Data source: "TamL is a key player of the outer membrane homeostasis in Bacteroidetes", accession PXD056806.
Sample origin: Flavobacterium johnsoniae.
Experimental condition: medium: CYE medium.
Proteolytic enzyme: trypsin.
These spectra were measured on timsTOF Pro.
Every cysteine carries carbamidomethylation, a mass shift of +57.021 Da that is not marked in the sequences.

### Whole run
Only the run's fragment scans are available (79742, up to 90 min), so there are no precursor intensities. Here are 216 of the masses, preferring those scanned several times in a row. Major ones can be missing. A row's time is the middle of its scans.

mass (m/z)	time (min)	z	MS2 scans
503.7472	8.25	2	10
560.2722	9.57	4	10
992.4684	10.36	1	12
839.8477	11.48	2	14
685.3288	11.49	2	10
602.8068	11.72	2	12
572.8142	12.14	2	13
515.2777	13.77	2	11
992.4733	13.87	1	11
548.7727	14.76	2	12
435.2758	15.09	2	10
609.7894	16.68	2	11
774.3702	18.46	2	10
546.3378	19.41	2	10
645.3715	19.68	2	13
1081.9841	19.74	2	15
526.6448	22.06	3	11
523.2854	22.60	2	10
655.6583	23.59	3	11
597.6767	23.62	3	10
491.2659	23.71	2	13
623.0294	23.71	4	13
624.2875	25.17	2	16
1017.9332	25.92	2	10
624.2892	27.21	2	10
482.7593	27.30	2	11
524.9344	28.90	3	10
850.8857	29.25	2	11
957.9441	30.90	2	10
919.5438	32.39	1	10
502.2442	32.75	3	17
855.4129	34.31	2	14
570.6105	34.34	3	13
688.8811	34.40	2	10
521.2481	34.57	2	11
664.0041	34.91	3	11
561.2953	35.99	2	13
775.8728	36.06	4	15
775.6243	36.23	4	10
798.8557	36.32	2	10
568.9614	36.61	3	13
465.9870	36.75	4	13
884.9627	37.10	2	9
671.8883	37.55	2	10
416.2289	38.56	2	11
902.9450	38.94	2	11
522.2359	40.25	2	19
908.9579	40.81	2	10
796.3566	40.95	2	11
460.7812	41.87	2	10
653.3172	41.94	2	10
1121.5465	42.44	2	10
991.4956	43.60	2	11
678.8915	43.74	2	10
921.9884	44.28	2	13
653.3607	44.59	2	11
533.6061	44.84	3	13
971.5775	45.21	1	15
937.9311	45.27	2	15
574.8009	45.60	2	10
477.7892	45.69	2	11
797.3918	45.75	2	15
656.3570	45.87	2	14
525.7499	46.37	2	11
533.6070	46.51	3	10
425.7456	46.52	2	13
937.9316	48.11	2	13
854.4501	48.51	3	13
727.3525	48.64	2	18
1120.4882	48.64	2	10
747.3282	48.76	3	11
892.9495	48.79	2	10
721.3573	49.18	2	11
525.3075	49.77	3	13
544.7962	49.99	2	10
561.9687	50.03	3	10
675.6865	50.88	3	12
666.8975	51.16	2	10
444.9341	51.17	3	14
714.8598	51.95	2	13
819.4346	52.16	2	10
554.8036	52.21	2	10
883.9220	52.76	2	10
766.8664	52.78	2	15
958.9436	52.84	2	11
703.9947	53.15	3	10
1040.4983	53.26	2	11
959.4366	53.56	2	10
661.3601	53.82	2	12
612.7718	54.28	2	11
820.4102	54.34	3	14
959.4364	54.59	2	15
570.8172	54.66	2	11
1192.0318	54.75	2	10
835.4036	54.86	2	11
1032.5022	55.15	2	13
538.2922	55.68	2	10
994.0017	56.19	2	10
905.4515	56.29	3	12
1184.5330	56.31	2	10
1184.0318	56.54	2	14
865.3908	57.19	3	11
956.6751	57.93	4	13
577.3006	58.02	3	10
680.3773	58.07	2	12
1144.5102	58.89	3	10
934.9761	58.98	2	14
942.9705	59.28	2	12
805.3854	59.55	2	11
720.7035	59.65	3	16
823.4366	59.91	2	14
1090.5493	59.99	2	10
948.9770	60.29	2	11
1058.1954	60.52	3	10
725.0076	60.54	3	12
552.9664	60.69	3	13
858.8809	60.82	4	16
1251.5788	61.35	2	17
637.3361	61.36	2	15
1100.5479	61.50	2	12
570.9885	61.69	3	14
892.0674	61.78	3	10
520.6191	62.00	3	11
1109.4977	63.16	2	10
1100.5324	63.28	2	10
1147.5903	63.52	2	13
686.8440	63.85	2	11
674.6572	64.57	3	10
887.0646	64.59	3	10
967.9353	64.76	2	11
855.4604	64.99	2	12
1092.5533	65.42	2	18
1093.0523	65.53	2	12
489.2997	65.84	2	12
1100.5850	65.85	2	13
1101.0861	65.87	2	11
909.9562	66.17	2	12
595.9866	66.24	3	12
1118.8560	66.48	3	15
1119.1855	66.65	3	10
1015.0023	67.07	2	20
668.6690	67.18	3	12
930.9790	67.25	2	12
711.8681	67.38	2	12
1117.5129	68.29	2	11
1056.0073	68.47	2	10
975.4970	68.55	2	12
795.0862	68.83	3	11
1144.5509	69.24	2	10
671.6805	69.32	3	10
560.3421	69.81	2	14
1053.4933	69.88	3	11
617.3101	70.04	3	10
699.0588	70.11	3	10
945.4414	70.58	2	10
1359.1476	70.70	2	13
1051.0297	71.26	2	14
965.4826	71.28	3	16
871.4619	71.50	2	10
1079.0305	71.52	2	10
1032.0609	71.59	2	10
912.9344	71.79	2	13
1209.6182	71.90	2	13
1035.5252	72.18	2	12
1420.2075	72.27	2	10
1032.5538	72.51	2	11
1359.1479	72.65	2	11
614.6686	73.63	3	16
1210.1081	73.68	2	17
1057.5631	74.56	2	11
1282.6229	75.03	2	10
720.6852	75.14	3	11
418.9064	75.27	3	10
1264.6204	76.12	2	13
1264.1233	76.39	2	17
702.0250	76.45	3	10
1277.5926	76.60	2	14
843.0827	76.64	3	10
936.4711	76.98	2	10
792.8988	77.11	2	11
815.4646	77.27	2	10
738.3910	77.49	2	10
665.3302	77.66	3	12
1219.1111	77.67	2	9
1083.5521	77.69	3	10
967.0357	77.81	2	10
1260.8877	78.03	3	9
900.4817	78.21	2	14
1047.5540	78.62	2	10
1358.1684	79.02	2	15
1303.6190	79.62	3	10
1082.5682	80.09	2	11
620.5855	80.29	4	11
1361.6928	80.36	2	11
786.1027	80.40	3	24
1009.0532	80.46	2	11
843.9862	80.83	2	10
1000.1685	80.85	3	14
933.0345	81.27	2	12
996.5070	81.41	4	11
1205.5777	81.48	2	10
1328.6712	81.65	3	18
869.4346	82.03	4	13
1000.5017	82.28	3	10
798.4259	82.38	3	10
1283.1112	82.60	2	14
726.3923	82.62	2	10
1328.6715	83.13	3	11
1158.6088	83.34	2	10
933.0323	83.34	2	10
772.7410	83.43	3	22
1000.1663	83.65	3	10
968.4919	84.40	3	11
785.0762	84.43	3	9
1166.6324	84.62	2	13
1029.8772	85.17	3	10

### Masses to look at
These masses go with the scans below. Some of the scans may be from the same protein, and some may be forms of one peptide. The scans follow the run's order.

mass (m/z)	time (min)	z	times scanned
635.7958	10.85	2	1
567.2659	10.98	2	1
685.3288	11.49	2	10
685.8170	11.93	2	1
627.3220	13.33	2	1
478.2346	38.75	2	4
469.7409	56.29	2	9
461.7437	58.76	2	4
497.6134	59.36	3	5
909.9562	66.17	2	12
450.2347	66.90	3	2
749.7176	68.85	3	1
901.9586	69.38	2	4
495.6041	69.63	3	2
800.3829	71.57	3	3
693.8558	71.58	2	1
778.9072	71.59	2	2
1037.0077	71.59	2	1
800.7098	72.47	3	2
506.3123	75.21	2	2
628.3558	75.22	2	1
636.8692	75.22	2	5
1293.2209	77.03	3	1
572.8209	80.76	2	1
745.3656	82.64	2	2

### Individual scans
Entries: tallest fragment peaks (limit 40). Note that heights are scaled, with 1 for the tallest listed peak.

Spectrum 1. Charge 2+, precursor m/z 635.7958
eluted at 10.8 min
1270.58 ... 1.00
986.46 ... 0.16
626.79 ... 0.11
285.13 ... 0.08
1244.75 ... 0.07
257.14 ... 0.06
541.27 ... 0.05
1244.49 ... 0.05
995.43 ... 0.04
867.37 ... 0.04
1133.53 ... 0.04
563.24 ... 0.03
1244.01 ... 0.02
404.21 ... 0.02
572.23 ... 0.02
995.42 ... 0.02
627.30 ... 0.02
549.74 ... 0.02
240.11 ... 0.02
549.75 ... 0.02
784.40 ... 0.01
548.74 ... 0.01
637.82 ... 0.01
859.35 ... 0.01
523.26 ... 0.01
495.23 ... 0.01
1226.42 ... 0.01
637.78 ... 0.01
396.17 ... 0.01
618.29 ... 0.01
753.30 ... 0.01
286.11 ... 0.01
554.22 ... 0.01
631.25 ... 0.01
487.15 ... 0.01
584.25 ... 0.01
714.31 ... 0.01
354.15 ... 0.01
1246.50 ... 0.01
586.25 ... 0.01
Annotation: 257.14 (a2) | 285.13 (b2) | 354.15 (b3-18) | 404.21 (y3) | 523.26 (y4-18) | 541.27 (y4) | 554.22 (b10-17^2) | 626.79 (p-18^2) | 631.25 (b6) | 784.40 (y7) | 867.37 (b8) | 986.46 (y9) | 995.43 (b9) | 1133.53 (y10) | 1270.58 (p)
Proposed sequence: HFSDGSVHQEK (99%)

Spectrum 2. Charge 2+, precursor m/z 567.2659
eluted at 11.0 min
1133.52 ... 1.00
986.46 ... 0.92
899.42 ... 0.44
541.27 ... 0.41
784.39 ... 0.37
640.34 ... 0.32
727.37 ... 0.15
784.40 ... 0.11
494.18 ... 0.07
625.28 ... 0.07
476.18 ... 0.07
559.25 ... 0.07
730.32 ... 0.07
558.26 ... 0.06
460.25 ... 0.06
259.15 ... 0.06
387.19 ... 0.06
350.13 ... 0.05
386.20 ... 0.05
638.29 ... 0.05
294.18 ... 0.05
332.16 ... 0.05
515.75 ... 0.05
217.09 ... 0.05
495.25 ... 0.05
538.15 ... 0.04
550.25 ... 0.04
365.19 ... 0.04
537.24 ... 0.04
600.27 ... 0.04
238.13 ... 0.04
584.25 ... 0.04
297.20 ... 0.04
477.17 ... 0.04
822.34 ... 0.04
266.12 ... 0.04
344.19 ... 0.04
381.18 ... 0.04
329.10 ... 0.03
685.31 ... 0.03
Against scan 1, the neutral mass is about 137.06 Da lighter. Shared peaks include that scan's y4, y7 and y9. Shifted by that mass: scan 1's b8 to 730.32 (b7 here).
Annotation: 266.12 (HQ internal) | 350.13 (b3) | 386.20 (y3-18) | 387.19 (y3-17) | 476.18 (b5-18) | 541.27 (y4) | 558.26 (p-18^2) | 640.34 (y5) | 727.37 (y6) | 730.32 (b7) | 784.39 (y7) | 899.42 (y8) | 986.46 (y9) | 1133.52 (p)
Proposed sequence: FSDGSVHQEK (99%)

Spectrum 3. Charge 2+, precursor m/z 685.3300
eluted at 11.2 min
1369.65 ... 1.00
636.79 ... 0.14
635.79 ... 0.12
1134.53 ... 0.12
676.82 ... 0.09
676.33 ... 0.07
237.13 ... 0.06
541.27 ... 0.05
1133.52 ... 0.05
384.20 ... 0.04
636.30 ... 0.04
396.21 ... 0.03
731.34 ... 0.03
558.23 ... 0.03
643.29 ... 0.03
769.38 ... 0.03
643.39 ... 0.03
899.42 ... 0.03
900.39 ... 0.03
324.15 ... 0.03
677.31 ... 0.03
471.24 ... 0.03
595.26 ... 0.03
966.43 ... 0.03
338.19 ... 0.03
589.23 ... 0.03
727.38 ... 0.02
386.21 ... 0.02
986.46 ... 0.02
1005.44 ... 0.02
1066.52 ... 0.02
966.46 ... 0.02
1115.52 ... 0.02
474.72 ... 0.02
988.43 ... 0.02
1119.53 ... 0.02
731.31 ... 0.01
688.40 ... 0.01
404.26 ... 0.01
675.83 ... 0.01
Compared with scan 1, the neutral mass is about 99.07 Da heavier. Recurring here: that scan's y4, y9 and y10. Shifted by that mass: that scan's b2 to 384.20 (b3 here), b8 to 966.46 (b9 here).
Annotation: 237.13 (b2) | 384.20 (b3) | 471.24 (b4) | 474.72 (b9-18^2) | 541.27 (y4) | 635.79 (y11^2) | 643.29 (b6) | 676.33 (p-18^2) | 676.82 (p-17^2) | 727.38 (y6) | 899.42 (y8) | 966.46 (b9) | 986.46 (y9) | 1115.52 (y10-18) | 1133.52 (y10) | 1369.65 (p)
Proposed sequence: VHFSDGSVHQEK (99%)

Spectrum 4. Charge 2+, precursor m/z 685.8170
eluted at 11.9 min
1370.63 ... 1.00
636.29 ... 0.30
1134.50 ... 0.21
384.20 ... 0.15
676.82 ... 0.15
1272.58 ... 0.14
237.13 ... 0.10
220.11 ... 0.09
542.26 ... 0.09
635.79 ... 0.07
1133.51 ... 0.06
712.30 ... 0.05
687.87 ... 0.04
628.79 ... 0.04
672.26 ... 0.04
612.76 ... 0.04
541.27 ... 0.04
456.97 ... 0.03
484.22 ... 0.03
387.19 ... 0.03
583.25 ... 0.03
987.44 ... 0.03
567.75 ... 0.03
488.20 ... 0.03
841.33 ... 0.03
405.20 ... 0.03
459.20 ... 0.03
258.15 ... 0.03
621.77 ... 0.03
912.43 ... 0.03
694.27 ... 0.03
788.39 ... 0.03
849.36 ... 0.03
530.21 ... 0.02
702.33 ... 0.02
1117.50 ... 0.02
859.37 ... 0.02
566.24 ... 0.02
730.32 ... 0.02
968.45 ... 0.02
Compared with scan 3, the neutral mass is about 0.97 Da heavier. Recurring here: scan 3's b2 and b3. Shifted by that mass, divided by the ion's charge: scan 3's y4 to 542.26, y9 to 987.44, y10 to 1134.50, y11^2 to 636.29.
Annotation: 237.13 (b2) | 258.15 (y2-18) | 384.20 (b3) | 387.19 (y3-18) | 405.20 (y3) | 542.26 (y4) | 567.75 (y10^2) | 612.76 (b11^2) | 636.29 (y11^2) | 676.82 (p-18^2) | 712.30 (b7-18) | 730.32 (b7) | 987.44 (y9) | 1117.50 (y10-17) | 1134.50 (y10) | 1370.63 (p)
Proposed sequence: VHFSDGSVHQ(+0.98)EK (98%)

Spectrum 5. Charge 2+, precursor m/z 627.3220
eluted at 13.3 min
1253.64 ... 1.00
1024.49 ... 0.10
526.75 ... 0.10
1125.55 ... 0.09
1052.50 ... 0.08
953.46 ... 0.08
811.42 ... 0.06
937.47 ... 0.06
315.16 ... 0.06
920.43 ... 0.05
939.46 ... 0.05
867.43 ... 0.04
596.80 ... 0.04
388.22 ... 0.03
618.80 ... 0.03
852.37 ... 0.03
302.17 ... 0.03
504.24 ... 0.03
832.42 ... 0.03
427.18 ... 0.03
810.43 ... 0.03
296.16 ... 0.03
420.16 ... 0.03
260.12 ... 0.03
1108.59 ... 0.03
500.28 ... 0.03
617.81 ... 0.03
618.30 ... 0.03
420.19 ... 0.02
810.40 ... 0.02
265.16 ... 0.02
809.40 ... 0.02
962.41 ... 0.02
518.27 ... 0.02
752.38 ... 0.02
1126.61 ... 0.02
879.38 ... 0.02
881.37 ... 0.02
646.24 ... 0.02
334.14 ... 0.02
Annotation: 388.22 (b4) | 504.24 (y9-17^2) | 618.80 (p-17^2) | 953.46 (y8) | 1024.49 (y9) | 1125.55 (y10) | 1253.64 (p)
Proposed sequence: KTASTENEFVK (99%)

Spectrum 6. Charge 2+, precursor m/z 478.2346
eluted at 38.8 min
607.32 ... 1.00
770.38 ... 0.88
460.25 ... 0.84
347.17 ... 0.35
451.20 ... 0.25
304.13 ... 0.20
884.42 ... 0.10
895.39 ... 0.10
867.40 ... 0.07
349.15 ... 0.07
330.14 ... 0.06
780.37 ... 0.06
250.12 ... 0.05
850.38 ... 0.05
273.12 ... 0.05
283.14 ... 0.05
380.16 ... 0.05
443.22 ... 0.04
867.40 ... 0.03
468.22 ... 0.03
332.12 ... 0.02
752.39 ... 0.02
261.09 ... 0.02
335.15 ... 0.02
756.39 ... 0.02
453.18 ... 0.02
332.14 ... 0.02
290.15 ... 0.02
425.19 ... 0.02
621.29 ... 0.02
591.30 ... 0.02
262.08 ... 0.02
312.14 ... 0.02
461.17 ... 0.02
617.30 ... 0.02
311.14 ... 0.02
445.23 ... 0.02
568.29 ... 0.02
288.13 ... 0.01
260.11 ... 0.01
Annotation: 273.12 (y2-17) | 290.15 (y2) | 330.14 (y3-17) | 332.12 (b3-17) | 347.17 (y3) | 349.15 (b3) | 443.22 (y4-17) | 460.25 (y4) | 591.30 (b5-18) | 607.32 (y5) | 770.38 (y6) | 867.40 (y7-17) | 884.42 (y7)
Proposed sequence: ANYFLGDR (99%)

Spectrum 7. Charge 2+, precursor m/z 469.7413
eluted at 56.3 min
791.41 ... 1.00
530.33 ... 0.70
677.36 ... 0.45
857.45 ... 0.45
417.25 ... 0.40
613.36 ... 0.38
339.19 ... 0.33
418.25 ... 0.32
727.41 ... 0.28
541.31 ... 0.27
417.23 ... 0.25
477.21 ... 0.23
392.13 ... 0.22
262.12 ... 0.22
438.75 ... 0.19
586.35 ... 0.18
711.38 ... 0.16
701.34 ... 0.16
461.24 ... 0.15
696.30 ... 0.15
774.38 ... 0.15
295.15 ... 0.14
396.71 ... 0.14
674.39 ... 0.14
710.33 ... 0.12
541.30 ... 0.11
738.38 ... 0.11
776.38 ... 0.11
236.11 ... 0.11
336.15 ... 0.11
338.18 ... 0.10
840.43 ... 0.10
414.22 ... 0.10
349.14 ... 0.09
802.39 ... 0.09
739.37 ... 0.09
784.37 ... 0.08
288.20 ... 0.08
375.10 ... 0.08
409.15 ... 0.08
Annotation: 262.12 (b2) | 288.20 (y2) | 339.19 (y5^2) | 392.13 (b3-17) | 409.15 (b3) | 417.25 (y3) | 461.24 (p-17^2) | 530.33 (y4) | 613.36 (y5-64) | 677.36 (y5) | 727.41 (y6-64) | 774.38 (y6-17) | 791.41 (y6)
Proposed sequence: FNM(+15.99)IEIR (99%)

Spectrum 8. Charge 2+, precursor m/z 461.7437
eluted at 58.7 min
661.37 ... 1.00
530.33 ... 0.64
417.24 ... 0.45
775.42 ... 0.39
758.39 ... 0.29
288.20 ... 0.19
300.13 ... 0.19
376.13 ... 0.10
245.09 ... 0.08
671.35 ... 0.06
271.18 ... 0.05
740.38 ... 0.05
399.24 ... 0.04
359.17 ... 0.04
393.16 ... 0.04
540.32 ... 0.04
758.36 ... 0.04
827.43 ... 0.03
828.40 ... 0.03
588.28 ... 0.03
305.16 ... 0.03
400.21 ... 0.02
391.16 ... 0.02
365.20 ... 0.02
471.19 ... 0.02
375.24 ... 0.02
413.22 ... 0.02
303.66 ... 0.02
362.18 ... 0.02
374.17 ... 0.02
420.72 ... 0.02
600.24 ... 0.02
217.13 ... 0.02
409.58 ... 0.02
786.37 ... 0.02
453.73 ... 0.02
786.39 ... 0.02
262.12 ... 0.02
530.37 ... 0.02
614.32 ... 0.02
Relative to scan 7, the neutral mass is about 16.00 Da lighter. Recurring here: that scan's b2, y2, y3 and y4. Shifted by that mass: that scan's b3 to 393.16, y5 to 661.37, y6 to 775.42.
Annotation: 245.09 (b2-17) | 262.12 (b2) | 271.18 (y2-17) | 288.20 (y2) | 359.17 (NMI internal) | 374.17 (MIE internal) | 376.13 (b3-17) | 393.16 (b3) | 399.24 (y3-18) | 417.24 (y3) | 530.33 (y4) | 661.37 (y5) | 758.39 (y6-17) | 775.42 (y6)
Proposed sequence: FNMIEIR (99%)

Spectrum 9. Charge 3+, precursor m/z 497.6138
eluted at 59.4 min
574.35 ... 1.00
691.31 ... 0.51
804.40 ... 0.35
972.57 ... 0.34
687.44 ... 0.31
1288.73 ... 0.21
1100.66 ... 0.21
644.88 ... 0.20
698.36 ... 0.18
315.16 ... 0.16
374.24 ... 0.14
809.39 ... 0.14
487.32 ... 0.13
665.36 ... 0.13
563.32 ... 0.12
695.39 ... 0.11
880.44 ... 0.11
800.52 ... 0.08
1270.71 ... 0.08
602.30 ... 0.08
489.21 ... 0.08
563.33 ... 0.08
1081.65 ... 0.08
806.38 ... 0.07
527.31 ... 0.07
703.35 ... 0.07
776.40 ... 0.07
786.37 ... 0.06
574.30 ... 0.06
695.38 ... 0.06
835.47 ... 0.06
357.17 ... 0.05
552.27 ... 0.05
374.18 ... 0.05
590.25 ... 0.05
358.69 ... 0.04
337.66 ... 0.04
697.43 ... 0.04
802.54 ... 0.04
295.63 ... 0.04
Annotation: 315.16 (SLN internal) | 374.18 (GMKG internal) | 374.24 (y3) | 487.32 (y4) | 574.35 (y5) | 644.88 (y12^2) | 687.44 (y6) | 691.31 (b7) | 695.39 (y13^2) | 786.37 (b8-18) | 800.52 (y7) | 804.40 (b8) | 972.57 (y9) | 1100.66 (y10) | 1270.71 (y12-18) | 1288.73 (y12)
Proposed sequence: TTGMKGDIISLNLK (99%)

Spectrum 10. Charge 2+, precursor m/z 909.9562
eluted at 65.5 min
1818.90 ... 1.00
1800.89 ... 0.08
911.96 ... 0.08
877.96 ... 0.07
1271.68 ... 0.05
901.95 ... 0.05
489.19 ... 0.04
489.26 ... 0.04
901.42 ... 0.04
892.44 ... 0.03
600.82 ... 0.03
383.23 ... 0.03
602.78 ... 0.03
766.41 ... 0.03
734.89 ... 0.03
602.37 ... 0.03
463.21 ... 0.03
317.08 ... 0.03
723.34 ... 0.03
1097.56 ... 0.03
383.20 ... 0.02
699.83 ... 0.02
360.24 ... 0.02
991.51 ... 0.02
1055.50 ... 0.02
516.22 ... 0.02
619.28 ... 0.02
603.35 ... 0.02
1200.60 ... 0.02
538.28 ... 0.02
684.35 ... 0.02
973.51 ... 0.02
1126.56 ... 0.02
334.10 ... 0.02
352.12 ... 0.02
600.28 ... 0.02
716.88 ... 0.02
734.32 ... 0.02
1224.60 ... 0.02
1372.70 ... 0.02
Annotation: 334.10 (b3) | 489.26 (y4) | 600.28 (b11-18^2) | 600.82 (y10^2) | 619.28 (b6) | 723.34 (b13^2) | 734.89 (y13-17^2) | 877.96 (p-64^2) | 973.51 (y8) | 1271.68 (y11) | 1372.70 (y12) | 1818.90 (p)
Proposed sequence: M(+15.99)GELTANLHAYIDQVK (90%)

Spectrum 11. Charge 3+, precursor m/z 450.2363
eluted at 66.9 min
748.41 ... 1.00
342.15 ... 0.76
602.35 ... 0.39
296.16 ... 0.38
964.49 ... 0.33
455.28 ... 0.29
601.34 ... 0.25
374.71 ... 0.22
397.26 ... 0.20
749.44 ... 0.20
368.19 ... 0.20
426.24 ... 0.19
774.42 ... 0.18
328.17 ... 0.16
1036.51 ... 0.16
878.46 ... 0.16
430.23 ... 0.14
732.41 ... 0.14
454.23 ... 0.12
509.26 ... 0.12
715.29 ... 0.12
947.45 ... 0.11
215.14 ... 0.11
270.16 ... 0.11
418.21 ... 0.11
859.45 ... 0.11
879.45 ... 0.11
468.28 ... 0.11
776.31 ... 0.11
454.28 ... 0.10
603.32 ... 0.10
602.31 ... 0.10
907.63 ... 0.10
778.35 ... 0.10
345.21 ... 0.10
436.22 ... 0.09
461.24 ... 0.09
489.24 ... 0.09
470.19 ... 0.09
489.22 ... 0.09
Annotation: 215.14 (a2) | 296.16 (b3-18) | 342.15 (FGH internal) | 374.71 (y6^2) | 397.26 (y3) | 430.23 (y7-18^2) | 454.23 (b5-18) | 454.28 (y4) | 509.26 (y9-18^2) | 601.34 (y5) | 748.41 (y6) | 859.45 (y7-18) | 947.45 (y8-17) | 964.49 (y8)
Proposed sequence: ELAASEFFGHLK (90%)

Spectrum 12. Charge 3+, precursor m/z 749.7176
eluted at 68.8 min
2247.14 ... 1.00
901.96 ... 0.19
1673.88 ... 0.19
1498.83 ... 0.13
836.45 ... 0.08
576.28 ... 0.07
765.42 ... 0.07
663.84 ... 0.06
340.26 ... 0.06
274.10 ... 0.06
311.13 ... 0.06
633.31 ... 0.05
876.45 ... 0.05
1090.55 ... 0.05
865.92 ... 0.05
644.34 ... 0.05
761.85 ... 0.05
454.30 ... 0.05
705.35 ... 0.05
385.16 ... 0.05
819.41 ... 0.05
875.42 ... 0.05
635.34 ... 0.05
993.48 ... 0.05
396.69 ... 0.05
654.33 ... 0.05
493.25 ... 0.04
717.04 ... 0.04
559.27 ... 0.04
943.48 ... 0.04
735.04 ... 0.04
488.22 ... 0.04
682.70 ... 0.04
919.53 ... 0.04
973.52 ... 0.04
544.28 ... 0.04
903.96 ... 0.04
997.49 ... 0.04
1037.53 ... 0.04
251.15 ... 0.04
Annotation: 576.28 (b5) | 633.31 (b6) | 644.34 (y17^3) | 765.42 (y6) | 836.45 (y7) | 875.42 (b8) | 901.96 (y16^2) | 973.52 (y8)
Proposed sequence: TTNKMGELTANLHAYIDQVK (90%)

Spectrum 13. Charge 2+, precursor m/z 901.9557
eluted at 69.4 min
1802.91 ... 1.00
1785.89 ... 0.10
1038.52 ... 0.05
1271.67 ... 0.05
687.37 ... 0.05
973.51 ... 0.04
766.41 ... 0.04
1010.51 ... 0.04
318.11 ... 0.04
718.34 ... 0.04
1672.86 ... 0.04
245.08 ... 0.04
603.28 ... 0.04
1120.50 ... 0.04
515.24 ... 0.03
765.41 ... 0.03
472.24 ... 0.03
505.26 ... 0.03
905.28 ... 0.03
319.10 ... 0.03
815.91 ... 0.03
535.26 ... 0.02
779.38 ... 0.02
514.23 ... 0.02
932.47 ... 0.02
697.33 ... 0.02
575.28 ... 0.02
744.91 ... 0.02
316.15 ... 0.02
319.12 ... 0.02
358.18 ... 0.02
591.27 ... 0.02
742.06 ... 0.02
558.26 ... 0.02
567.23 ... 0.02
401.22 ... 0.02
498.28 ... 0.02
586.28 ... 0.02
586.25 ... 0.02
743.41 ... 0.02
Against scan 10, this peptide measures about 16.00 Da lighter. The peaks in common include that scan's y8 and y11. Moved by the same mass: scan 10's b3 to 318.11, b6 to 603.28.
Annotation: 318.11 (b3) | 472.24 (y4-17) | 514.23 (b5-18) | 603.28 (b6) | 743.41 (y13^2) | 765.41 (y6) | 779.38 (b14^2) | 973.51 (y8) | 1010.51 (a10) | 1038.52 (b10) | 1271.67 (y11) | 1802.91 (p)
Proposed sequence: MGELTANLHAYIDQVK (90%)

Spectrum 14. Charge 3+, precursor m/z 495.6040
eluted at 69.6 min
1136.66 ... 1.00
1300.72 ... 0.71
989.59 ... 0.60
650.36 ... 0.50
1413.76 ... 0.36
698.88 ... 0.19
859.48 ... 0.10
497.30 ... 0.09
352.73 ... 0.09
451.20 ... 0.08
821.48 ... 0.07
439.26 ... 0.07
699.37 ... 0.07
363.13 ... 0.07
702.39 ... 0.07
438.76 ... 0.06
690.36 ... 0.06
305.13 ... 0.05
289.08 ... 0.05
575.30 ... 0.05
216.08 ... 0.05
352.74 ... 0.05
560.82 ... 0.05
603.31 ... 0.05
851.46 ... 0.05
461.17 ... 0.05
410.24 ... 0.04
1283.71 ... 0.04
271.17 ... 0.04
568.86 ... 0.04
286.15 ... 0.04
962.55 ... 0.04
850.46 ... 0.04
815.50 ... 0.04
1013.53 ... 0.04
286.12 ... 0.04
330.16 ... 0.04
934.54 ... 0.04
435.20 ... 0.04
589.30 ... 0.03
Relative to scan 6, this peptide measures about 529.34 Da heavier. Moved by the same mass: scan 6's y4 to 989.59 (y8 here), y5 to 1136.66 (y9 here), y7 to 1413.76 (y11 here).
Annotation: 271.17 (y2-17) | 352.73 (y5^2) | 410.24 (y6^2) | 438.76 (y7^2) | 650.36 (y10^2) | 698.88 (y11-17^2) | 859.48 (y7-17) | 989.59 (y8) | 1136.66 (y9) | 1413.76 (y11)
Proposed sequence: ANYFLGDRFIIR (99%)

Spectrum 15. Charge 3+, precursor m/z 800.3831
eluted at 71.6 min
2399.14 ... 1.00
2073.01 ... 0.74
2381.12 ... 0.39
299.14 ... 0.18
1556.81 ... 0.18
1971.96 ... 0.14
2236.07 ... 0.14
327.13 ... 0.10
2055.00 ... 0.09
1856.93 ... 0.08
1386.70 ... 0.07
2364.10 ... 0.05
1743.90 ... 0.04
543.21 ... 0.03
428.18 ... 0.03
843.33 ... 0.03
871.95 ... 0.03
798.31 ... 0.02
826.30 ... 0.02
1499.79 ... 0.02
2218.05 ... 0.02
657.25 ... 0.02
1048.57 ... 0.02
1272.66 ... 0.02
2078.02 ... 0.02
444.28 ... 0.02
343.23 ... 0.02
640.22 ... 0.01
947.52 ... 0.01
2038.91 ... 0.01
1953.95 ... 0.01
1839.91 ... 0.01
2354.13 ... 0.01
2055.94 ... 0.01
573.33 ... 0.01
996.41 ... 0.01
Annotation: 299.14 (a2) | 327.13 (b2) | 343.23 (y3) | 428.18 (b3) | 444.28 (y4) | 543.21 (b4) | 573.33 (y5) | 640.22 (b5-17) | 657.25 (b5) | 826.30 (b6-17) | 843.33 (b6) | 871.95 (y15^2) | 947.52 (y8) | 996.41 (b8-17) | 1048.57 (y9) | 1272.66 (y11) | 1386.70 (y12) | 1499.79 (y13) | 1556.81 (y14) | 1839.91 (y16-17) | 1856.93 (y16) | 1953.95 (y17-18) | 1971.96 (y17) | 2038.91 (b17-18) | 2055.00 (y18-18) | 2073.01 (y18) | 2218.05 (y19-18) | 2236.07 (y19) | 2399.14 (p)
Proposed sequence: YYTDNWGINSHTFNIETPVK (99%)

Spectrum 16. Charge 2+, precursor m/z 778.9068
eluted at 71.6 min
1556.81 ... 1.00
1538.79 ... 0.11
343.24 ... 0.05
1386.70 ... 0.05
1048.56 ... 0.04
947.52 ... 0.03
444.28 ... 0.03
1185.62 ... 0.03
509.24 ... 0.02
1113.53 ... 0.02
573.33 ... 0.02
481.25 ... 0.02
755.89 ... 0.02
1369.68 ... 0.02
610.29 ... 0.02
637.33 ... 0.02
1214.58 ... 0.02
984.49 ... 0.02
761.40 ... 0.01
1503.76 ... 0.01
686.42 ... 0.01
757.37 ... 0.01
Compared with scan 15, this peptide measures about 842.33 Da lighter. Shared peaks include scan 15's y3, y4, y5, y8, y9 and y12.
Annotation: 343.24 (y3) | 444.28 (y4) | 481.25 (a5) | 509.24 (b5) | 573.33 (y5) | 610.29 (b6) | 686.42 (y6) | 757.37 (b7) | 947.52 (y8) | 984.49 (b9) | 1048.56 (y9) | 1113.53 (b10) | 1185.62 (y10) | 1214.58 (b11) | 1369.68 (y12-17) | 1386.70 (y12) | 1556.81 (p)
Proposed sequence: GINSHTFNIETPVK (99%)

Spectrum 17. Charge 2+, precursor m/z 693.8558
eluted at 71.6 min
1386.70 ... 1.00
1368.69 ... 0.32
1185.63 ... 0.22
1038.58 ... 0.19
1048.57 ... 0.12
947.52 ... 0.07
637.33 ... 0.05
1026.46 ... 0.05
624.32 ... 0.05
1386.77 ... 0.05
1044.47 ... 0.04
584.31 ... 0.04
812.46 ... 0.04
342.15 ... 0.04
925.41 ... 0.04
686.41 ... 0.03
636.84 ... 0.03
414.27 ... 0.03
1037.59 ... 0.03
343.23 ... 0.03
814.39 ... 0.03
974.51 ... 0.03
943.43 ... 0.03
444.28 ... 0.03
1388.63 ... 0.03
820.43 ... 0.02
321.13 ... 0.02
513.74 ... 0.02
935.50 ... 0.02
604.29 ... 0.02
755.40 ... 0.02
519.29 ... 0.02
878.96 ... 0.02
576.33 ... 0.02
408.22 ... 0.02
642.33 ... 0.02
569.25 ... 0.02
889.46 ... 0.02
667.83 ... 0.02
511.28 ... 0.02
Compared with scan 16, this peptide measures about 170.10 Da lighter. Shared peaks include scan 16's y3, y4, y6, y8, y9 and y10. Moved by the same mass: scan 16's b9 to 814.39 (b7 here), b10 to 943.43 (b8 here), b11 to 1044.47 (b9 here).
Annotation: 321.13 (b3-18) | 342.15 (b6-18^2) | 343.23 (y3) | 444.28 (y4) | 513.74 (b9-18^2) | 569.25 (b5-18) | 584.31 (y10-18^2) | 636.84 (y11^2) | 686.41 (y6) | 814.39 (b7) | 925.41 (b8-18) | 943.43 (b8) | 947.52 (y8) | 1026.46 (b9-18) | 1044.47 (b9) | 1048.57 (y9) | 1185.63 (y10) | 1386.70 (p)
Proposed sequence: NSHTFNIETPVK (99%)

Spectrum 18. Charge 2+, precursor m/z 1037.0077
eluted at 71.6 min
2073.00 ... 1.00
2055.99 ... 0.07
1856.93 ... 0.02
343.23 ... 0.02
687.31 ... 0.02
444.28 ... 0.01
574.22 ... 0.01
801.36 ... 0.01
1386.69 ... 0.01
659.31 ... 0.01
Compared with scan 15, this peptide measures about 326.13 Da lighter. Shared peaks include scan 15's y3, y4, y12 and y16.
Annotation: 343.23 (y3) | 444.28 (y4) | 574.22 (b5) | 659.31 (a6) | 687.31 (b6) | 801.36 (b7) | 1386.69 (y12) | 1856.93 (y16) | 2073.00 (p)
Proposed sequence: TDNWGINSHTFNIETPVK (90%)

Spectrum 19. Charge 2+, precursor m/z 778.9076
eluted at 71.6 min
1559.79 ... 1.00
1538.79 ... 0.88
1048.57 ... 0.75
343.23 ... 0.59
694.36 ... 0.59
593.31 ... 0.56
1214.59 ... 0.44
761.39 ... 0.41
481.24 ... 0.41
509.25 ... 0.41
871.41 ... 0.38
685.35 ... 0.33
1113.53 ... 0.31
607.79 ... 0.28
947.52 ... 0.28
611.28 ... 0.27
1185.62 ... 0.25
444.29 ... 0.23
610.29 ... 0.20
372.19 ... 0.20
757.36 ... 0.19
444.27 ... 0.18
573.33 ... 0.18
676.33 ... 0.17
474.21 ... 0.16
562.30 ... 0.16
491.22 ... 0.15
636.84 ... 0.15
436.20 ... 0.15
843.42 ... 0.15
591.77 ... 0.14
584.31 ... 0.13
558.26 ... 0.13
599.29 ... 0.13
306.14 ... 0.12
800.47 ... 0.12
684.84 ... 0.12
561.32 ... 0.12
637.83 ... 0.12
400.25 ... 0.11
Same precursor as scan 16 and at about the same time. The peaks in common include that scan's b10, b11, y3, y4, y5, y8, y9 and y10.
Annotation: 343.23 (y3) | 372.19 (b4) | 436.20 (b8^2) | 444.29 (y4) | 509.25 (b5) | 573.33 (y5) | 584.31 (y10-18^2) | 593.31 (y10^2) | 599.29 (b11-17^2) | 607.79 (b11^2) | 610.29 (b6) | 636.84 (y11^2) | 685.35 (y12-17^2) | 757.36 (b7) | 800.47 (y7) | 843.42 (a8) | 871.41 (b8) | 947.52 (y8) | 1048.57 (y9) | 1113.53 (b10) | 1185.62 (y10) | 1214.59 (b11)
Proposed sequence: GINSHTFNIETPVK (99%)

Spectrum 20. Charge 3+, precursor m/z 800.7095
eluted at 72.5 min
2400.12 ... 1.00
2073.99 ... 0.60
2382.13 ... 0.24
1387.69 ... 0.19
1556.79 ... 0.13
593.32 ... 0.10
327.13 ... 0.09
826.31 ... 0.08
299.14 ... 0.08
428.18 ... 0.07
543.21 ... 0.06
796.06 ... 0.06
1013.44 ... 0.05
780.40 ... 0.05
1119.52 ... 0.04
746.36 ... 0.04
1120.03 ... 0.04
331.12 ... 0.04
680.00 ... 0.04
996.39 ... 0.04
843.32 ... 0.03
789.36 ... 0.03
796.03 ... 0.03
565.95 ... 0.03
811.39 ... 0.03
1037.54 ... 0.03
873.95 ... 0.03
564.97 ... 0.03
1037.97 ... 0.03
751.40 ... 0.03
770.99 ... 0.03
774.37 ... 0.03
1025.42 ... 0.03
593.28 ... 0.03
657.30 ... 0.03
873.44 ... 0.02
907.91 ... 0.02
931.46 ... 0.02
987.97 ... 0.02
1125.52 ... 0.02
Compared with scan 15, this peptide measures about 0.98 Da heavier. Recurring here: scan 15's b2, b3 and b4. Shifted by that mass: that scan's y12 to 1387.69, y18 to 2073.99.
Annotation: 299.14 (a2) | 327.13 (b2) | 428.18 (b3) | 543.21 (b4) | 593.32 (y10^2) | 746.36 (y19^3) | 826.31 (b6-17) | 1013.44 (b8) | 1387.69 (y12) | 2073.99 (y18) | 2400.12 (p)
Proposed sequence: YYTDNWGIN(+0.98)SHTFNIETPVK (65%)

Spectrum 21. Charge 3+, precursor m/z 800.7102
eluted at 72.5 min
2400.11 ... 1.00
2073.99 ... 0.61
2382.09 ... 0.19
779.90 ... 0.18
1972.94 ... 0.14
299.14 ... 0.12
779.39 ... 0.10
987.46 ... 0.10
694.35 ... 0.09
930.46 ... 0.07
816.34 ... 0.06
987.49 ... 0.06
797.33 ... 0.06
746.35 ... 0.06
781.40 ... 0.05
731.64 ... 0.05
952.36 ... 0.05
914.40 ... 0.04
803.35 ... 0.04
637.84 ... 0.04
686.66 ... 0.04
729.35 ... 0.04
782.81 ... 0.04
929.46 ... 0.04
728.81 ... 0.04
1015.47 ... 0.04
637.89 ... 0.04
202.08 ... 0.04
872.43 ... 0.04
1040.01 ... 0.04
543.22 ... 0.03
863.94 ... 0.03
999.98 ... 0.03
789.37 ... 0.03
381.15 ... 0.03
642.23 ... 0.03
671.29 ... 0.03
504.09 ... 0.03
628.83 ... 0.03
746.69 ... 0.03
Annotation: 299.14 (a2) | 543.22 (b4) | 694.35 (y12^2) | 779.39 (y14^2) | 779.90 (y14^2 M+1) | 863.94 (y15-17^2) | 872.43 (y15^2) | 914.40 (b15^2) | 929.46 (y16^2) | 1972.94 (y17) | 2073.99 (y18) | 2400.11 (p)
Proposed sequence: YYTDNWGIN(+0.98)SHTFNIETPVK (35%); YYTDNWGINSHTFN(+0.98)IETPVK (25%)
Same sequence; the site is what is uncertain.

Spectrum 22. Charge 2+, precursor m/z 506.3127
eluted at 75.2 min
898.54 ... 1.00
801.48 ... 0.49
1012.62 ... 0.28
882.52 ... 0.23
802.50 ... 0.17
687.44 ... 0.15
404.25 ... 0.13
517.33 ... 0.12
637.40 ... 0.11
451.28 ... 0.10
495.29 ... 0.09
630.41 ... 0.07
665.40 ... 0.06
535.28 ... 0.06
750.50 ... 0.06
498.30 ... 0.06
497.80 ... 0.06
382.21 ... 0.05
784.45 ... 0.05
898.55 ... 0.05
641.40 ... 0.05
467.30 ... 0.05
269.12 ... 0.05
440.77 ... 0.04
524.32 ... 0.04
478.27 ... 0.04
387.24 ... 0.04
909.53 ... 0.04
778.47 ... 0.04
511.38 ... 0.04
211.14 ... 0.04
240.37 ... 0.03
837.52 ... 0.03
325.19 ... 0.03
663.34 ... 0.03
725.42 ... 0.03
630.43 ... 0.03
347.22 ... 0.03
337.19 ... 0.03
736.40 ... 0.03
Annotation: 211.14 (b2) | 269.12 (PNG internal) | 325.19 (b3) | 347.22 (y3) | 382.21 (b4) | 404.25 (y4) | 440.77 (y9-18^2) | 478.27 (b5-17) | 495.29 (b5) | 497.80 (p-17^2) | 498.30 (p-17^2 M+1) | 517.33 (y5) | 630.41 (y6) | 637.40 (a7) | 665.40 (b7) | 687.44 (y7) | 778.47 (b8) | 784.45 (y8-17) | 801.48 (y8) | 898.54 (y9)
Proposed sequence: LPNGLLGISK (99%)

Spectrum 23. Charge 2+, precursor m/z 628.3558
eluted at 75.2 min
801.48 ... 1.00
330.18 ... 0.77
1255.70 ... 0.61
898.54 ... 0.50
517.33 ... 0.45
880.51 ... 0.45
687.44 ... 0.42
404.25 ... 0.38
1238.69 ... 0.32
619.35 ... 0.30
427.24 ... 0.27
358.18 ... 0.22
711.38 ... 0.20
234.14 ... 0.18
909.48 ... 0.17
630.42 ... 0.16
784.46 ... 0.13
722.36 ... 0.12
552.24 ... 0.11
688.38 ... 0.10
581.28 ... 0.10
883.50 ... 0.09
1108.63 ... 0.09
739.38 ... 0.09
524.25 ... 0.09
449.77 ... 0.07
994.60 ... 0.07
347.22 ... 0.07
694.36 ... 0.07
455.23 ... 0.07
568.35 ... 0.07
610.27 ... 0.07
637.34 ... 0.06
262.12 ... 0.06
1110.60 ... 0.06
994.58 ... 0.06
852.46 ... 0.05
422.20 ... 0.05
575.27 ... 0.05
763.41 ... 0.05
Relative to scan 22, this peptide measures about 244.09 Da heavier. The peaks in common include scan 22's y3, y4, y5, y6, y7, y8 and y9. Shifted by that mass: that scan's b2 to 455.23 (b4 here), b5 to 739.38 (b7 here), b7 to 909.48 (b9 here).
Annotation: 234.14 (y2) | 330.18 (a3) | 347.22 (y3) | 358.18 (b3) | 404.25 (y4) | 422.20 (N(-17.03)LPN internal) | 427.24 (a4) | 449.77 (y9^2) | 455.23 (b4) | 517.33 (y5) | 552.24 (b5-17) | 619.35 (p-18^2) | 630.42 (y6) | 687.44 (y7) | 711.38 (a7) | 722.36 (b7-17) | 739.38 (b7) | 784.46 (y8-17) | 801.48 (y8) | 852.46 (b8) | 880.51 (y9-18) | 898.54 (y9) | 909.48 (b9) | 994.60 (y10-17) | 1108.63 (y11) | 1255.70 (p)
Proposed sequence: FN(-17.03)LPNGLLGISK (50%)

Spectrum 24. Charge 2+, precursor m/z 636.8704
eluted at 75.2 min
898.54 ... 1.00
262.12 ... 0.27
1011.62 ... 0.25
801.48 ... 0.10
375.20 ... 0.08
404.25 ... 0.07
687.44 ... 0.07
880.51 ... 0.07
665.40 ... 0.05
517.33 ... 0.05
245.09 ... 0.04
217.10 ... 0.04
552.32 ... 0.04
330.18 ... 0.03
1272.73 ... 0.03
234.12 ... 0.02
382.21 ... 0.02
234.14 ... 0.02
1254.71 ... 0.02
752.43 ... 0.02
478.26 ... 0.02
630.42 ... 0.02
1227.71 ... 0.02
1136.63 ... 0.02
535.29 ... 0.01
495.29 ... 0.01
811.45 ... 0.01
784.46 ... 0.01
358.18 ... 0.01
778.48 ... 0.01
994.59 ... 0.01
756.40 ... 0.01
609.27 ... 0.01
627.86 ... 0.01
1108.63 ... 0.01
Compared with scan 22, this peptide measures about 261.12 Da heavier. Recurring here: that scan's y4, y5, y6, y7, y8 and y9. Shifted by that mass: that scan's b5 to 756.40 (b7 here).
Annotation: 234.12 (a2) | 234.14 (y2) | 245.09 (b2-17) | 262.12 (b2) | 358.18 (b3-17) | 375.20 (b3) | 382.21 (LPNG internal) | 404.25 (y4) | 495.29 (PNGLL internal) | 517.33 (y5) | 552.32 (PNGLLG internal) | 627.86 (p-18^2) | 630.42 (y6) | 687.44 (y7) | 756.40 (b7) | 784.46 (y8-17) | 801.48 (y8) | 898.54 (y9) | 994.59 (y10-17) | 1011.62 (y10) | 1272.73 (p)
Proposed sequence: FNLPNGLLGISK (99%)

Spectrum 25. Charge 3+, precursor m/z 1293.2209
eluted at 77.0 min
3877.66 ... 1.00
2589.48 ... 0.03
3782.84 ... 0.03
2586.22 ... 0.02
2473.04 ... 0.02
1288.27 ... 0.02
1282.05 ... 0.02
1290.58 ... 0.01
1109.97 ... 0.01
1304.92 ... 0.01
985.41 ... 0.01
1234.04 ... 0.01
Annotation: 1282.05 (y23-17^2) | 1290.58 (y23^2) | 2473.04 (b21) | 3877.66 (p)
Proposed sequence: YFGAYQTHNESNGFYTSNYDLSGFNSQFFGMGAR (60%)

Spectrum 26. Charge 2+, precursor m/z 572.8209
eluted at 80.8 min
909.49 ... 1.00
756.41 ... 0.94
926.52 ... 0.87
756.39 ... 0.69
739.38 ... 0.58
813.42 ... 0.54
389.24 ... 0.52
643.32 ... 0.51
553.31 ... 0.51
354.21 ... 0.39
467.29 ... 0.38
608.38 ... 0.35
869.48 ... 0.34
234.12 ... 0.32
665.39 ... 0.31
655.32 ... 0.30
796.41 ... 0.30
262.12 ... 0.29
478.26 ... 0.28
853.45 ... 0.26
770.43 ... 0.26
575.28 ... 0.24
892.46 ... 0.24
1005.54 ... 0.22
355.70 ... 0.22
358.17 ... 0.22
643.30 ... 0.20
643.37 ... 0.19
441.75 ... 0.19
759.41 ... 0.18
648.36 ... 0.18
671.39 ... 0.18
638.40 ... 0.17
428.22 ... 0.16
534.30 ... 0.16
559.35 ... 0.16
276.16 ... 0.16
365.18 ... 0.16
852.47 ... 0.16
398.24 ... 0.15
Compared with scan 24, this peptide measures about 128.10 Da lighter. Shared peaks include scan 24's b2 and b7. Moved by the same mass: scan 24's y4 to 276.16 (y3 here), y5 to 389.24 (y4 here), y7 to 559.35 (y6 here), y9 to 770.43 (y8 here).
Annotation: 234.12 (a2) | 262.12 (b2) | 276.16 (y3) | 358.17 (b3-17) | 389.24 (y4) | 559.35 (y6) | 643.32 (b6) | 739.38 (b7-17) | 756.41 (b7) | 770.43 (y8) | 852.47 (b8-17) | 869.48 (b8) | 909.49 (b9-17) | 926.52 (b9)
Proposed sequence: FNLPNGLLGIS (99%)

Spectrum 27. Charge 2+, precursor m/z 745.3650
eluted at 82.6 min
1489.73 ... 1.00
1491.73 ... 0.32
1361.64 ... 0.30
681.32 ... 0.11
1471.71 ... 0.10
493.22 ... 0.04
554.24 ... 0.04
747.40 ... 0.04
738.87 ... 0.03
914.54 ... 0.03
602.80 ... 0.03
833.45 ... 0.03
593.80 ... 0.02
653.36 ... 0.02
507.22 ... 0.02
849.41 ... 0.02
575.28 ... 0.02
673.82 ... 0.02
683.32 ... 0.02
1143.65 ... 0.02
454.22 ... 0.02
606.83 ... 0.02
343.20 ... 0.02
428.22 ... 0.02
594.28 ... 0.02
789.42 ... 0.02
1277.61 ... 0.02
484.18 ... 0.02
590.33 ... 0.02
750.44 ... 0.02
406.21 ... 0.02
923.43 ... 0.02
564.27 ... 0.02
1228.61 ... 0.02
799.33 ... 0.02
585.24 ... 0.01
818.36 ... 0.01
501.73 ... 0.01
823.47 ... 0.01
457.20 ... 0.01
Annotation: no ion series assigned
Proposed sequence: no peptide assigned

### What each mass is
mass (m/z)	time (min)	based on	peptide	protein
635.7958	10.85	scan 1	HFSDGSVHQEK	DUF3570 domain-containing protein (A0A1M5W928)
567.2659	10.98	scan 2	FSDGSVHQEK	DUF3570 domain-containing protein (A0A1M5W928)
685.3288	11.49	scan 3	VHFSDGSVHQEK	DUF3570 domain-containing protein (A0A1M5W928)
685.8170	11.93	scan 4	VHFSDGSVHQ(+0.98)EK	DUF3570 domain-containing protein (A0A1M5W928)
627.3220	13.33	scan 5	KTASTENEFVK	Two-component system, NtrC family, response regulator HydG (A0A1M5THR4)
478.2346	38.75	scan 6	ANYFLGDR	DUF3570 domain-containing protein (A0A1M5W928)
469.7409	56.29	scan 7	FNM(+15.99)IEIR	DUF3570 domain-containing protein (A0A1M5W928)
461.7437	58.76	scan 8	FNMIEIR	DUF3570 domain-containing protein (A0A1M5W928)
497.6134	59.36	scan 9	TTGMKGDIISLNLK	DUF3570 domain-containing protein (A0A1M5W928)
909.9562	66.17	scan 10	M(+15.99)GELTANLHAYIDQVK	DUF3570 domain-containing protein (A0A1M5W928)
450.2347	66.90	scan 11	ELAASEFFGHLK	Two-component system, NtrC family, response regulator HydG (A0A1M5THR4)
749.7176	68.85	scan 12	TTNKMGELTANLHAYIDQVK	DUF3570 domain-containing protein (A0A1M5W928)
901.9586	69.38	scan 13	MGELTANLHAYIDQVK	DUF3570 domain-containing protein (A0A1M5W928)
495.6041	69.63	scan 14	ANYFLGDRFIIR	DUF3570 domain-containing protein (A0A1M5W928)
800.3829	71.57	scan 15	YYTDNWGINSHTFNIETPVK	DUF3570 domain-containing protein (A0A1M5W928)
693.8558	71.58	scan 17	NSHTFNIETPVK	DUF3570 domain-containing protein (A0A1M5W928)
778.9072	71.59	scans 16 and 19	GINSHTFNIETPVK	DUF3570 domain-containing protein (A0A1M5W928)
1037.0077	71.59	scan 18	TDNWGINSHTFNIETPVK	DUF3570 domain-containing protein (A0A1M5W928)
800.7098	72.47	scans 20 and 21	YYTDNWGIN(+0.98)SHTFNIETPVK (uncertain)	DUF3570 domain-containing protein (A0A1M5W928), if the peptide is right
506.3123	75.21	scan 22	LPNGLLGISK	DUF3570 domain-containing protein (A0A1M5W928)
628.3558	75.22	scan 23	FN(-17.03)LPNGLLGISK (uncertain)	DUF3570 domain-containing protein (A0A1M5W928), if the peptide is right
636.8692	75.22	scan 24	FNLPNGLLGISK	DUF3570 domain-containing protein (A0A1M5W928)
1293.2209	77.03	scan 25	YFGAYQTHNESNGFYTSNYDLSGFNSQFFGMGAR (uncertain)	DUF3570 domain-containing protein (A0A1M5W928), if the peptide is right
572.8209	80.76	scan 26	FNLPNGLLGIS	DUF3570 domain-containing protein (A0A1M5W928)
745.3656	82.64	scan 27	no label	-

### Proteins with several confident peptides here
- Scans 1, 2, 3, 4, 6, 7, 8, 9, 10, 12, 13, 14, 15, 16, 17, 18, 19, 22, 24 and 26: 16 peptides of DUF3570 domain-containing protein (SAMN05444388_12510, A0A1M5W928). These scans cover residues 159-178, 237-248, 262-273, 278-297, 352-370 and 377-390 of its 392 residues. Scans 20, 21, 23 and 25 may belong here too.
- Scans 5 and 11: 2 peptides of Two-component system, NtrC family, response regulator HydG (SAMN05444388_111137, A0A1M5THR4). These scans cover residues 139-149 and 211-222 of its 453 residues.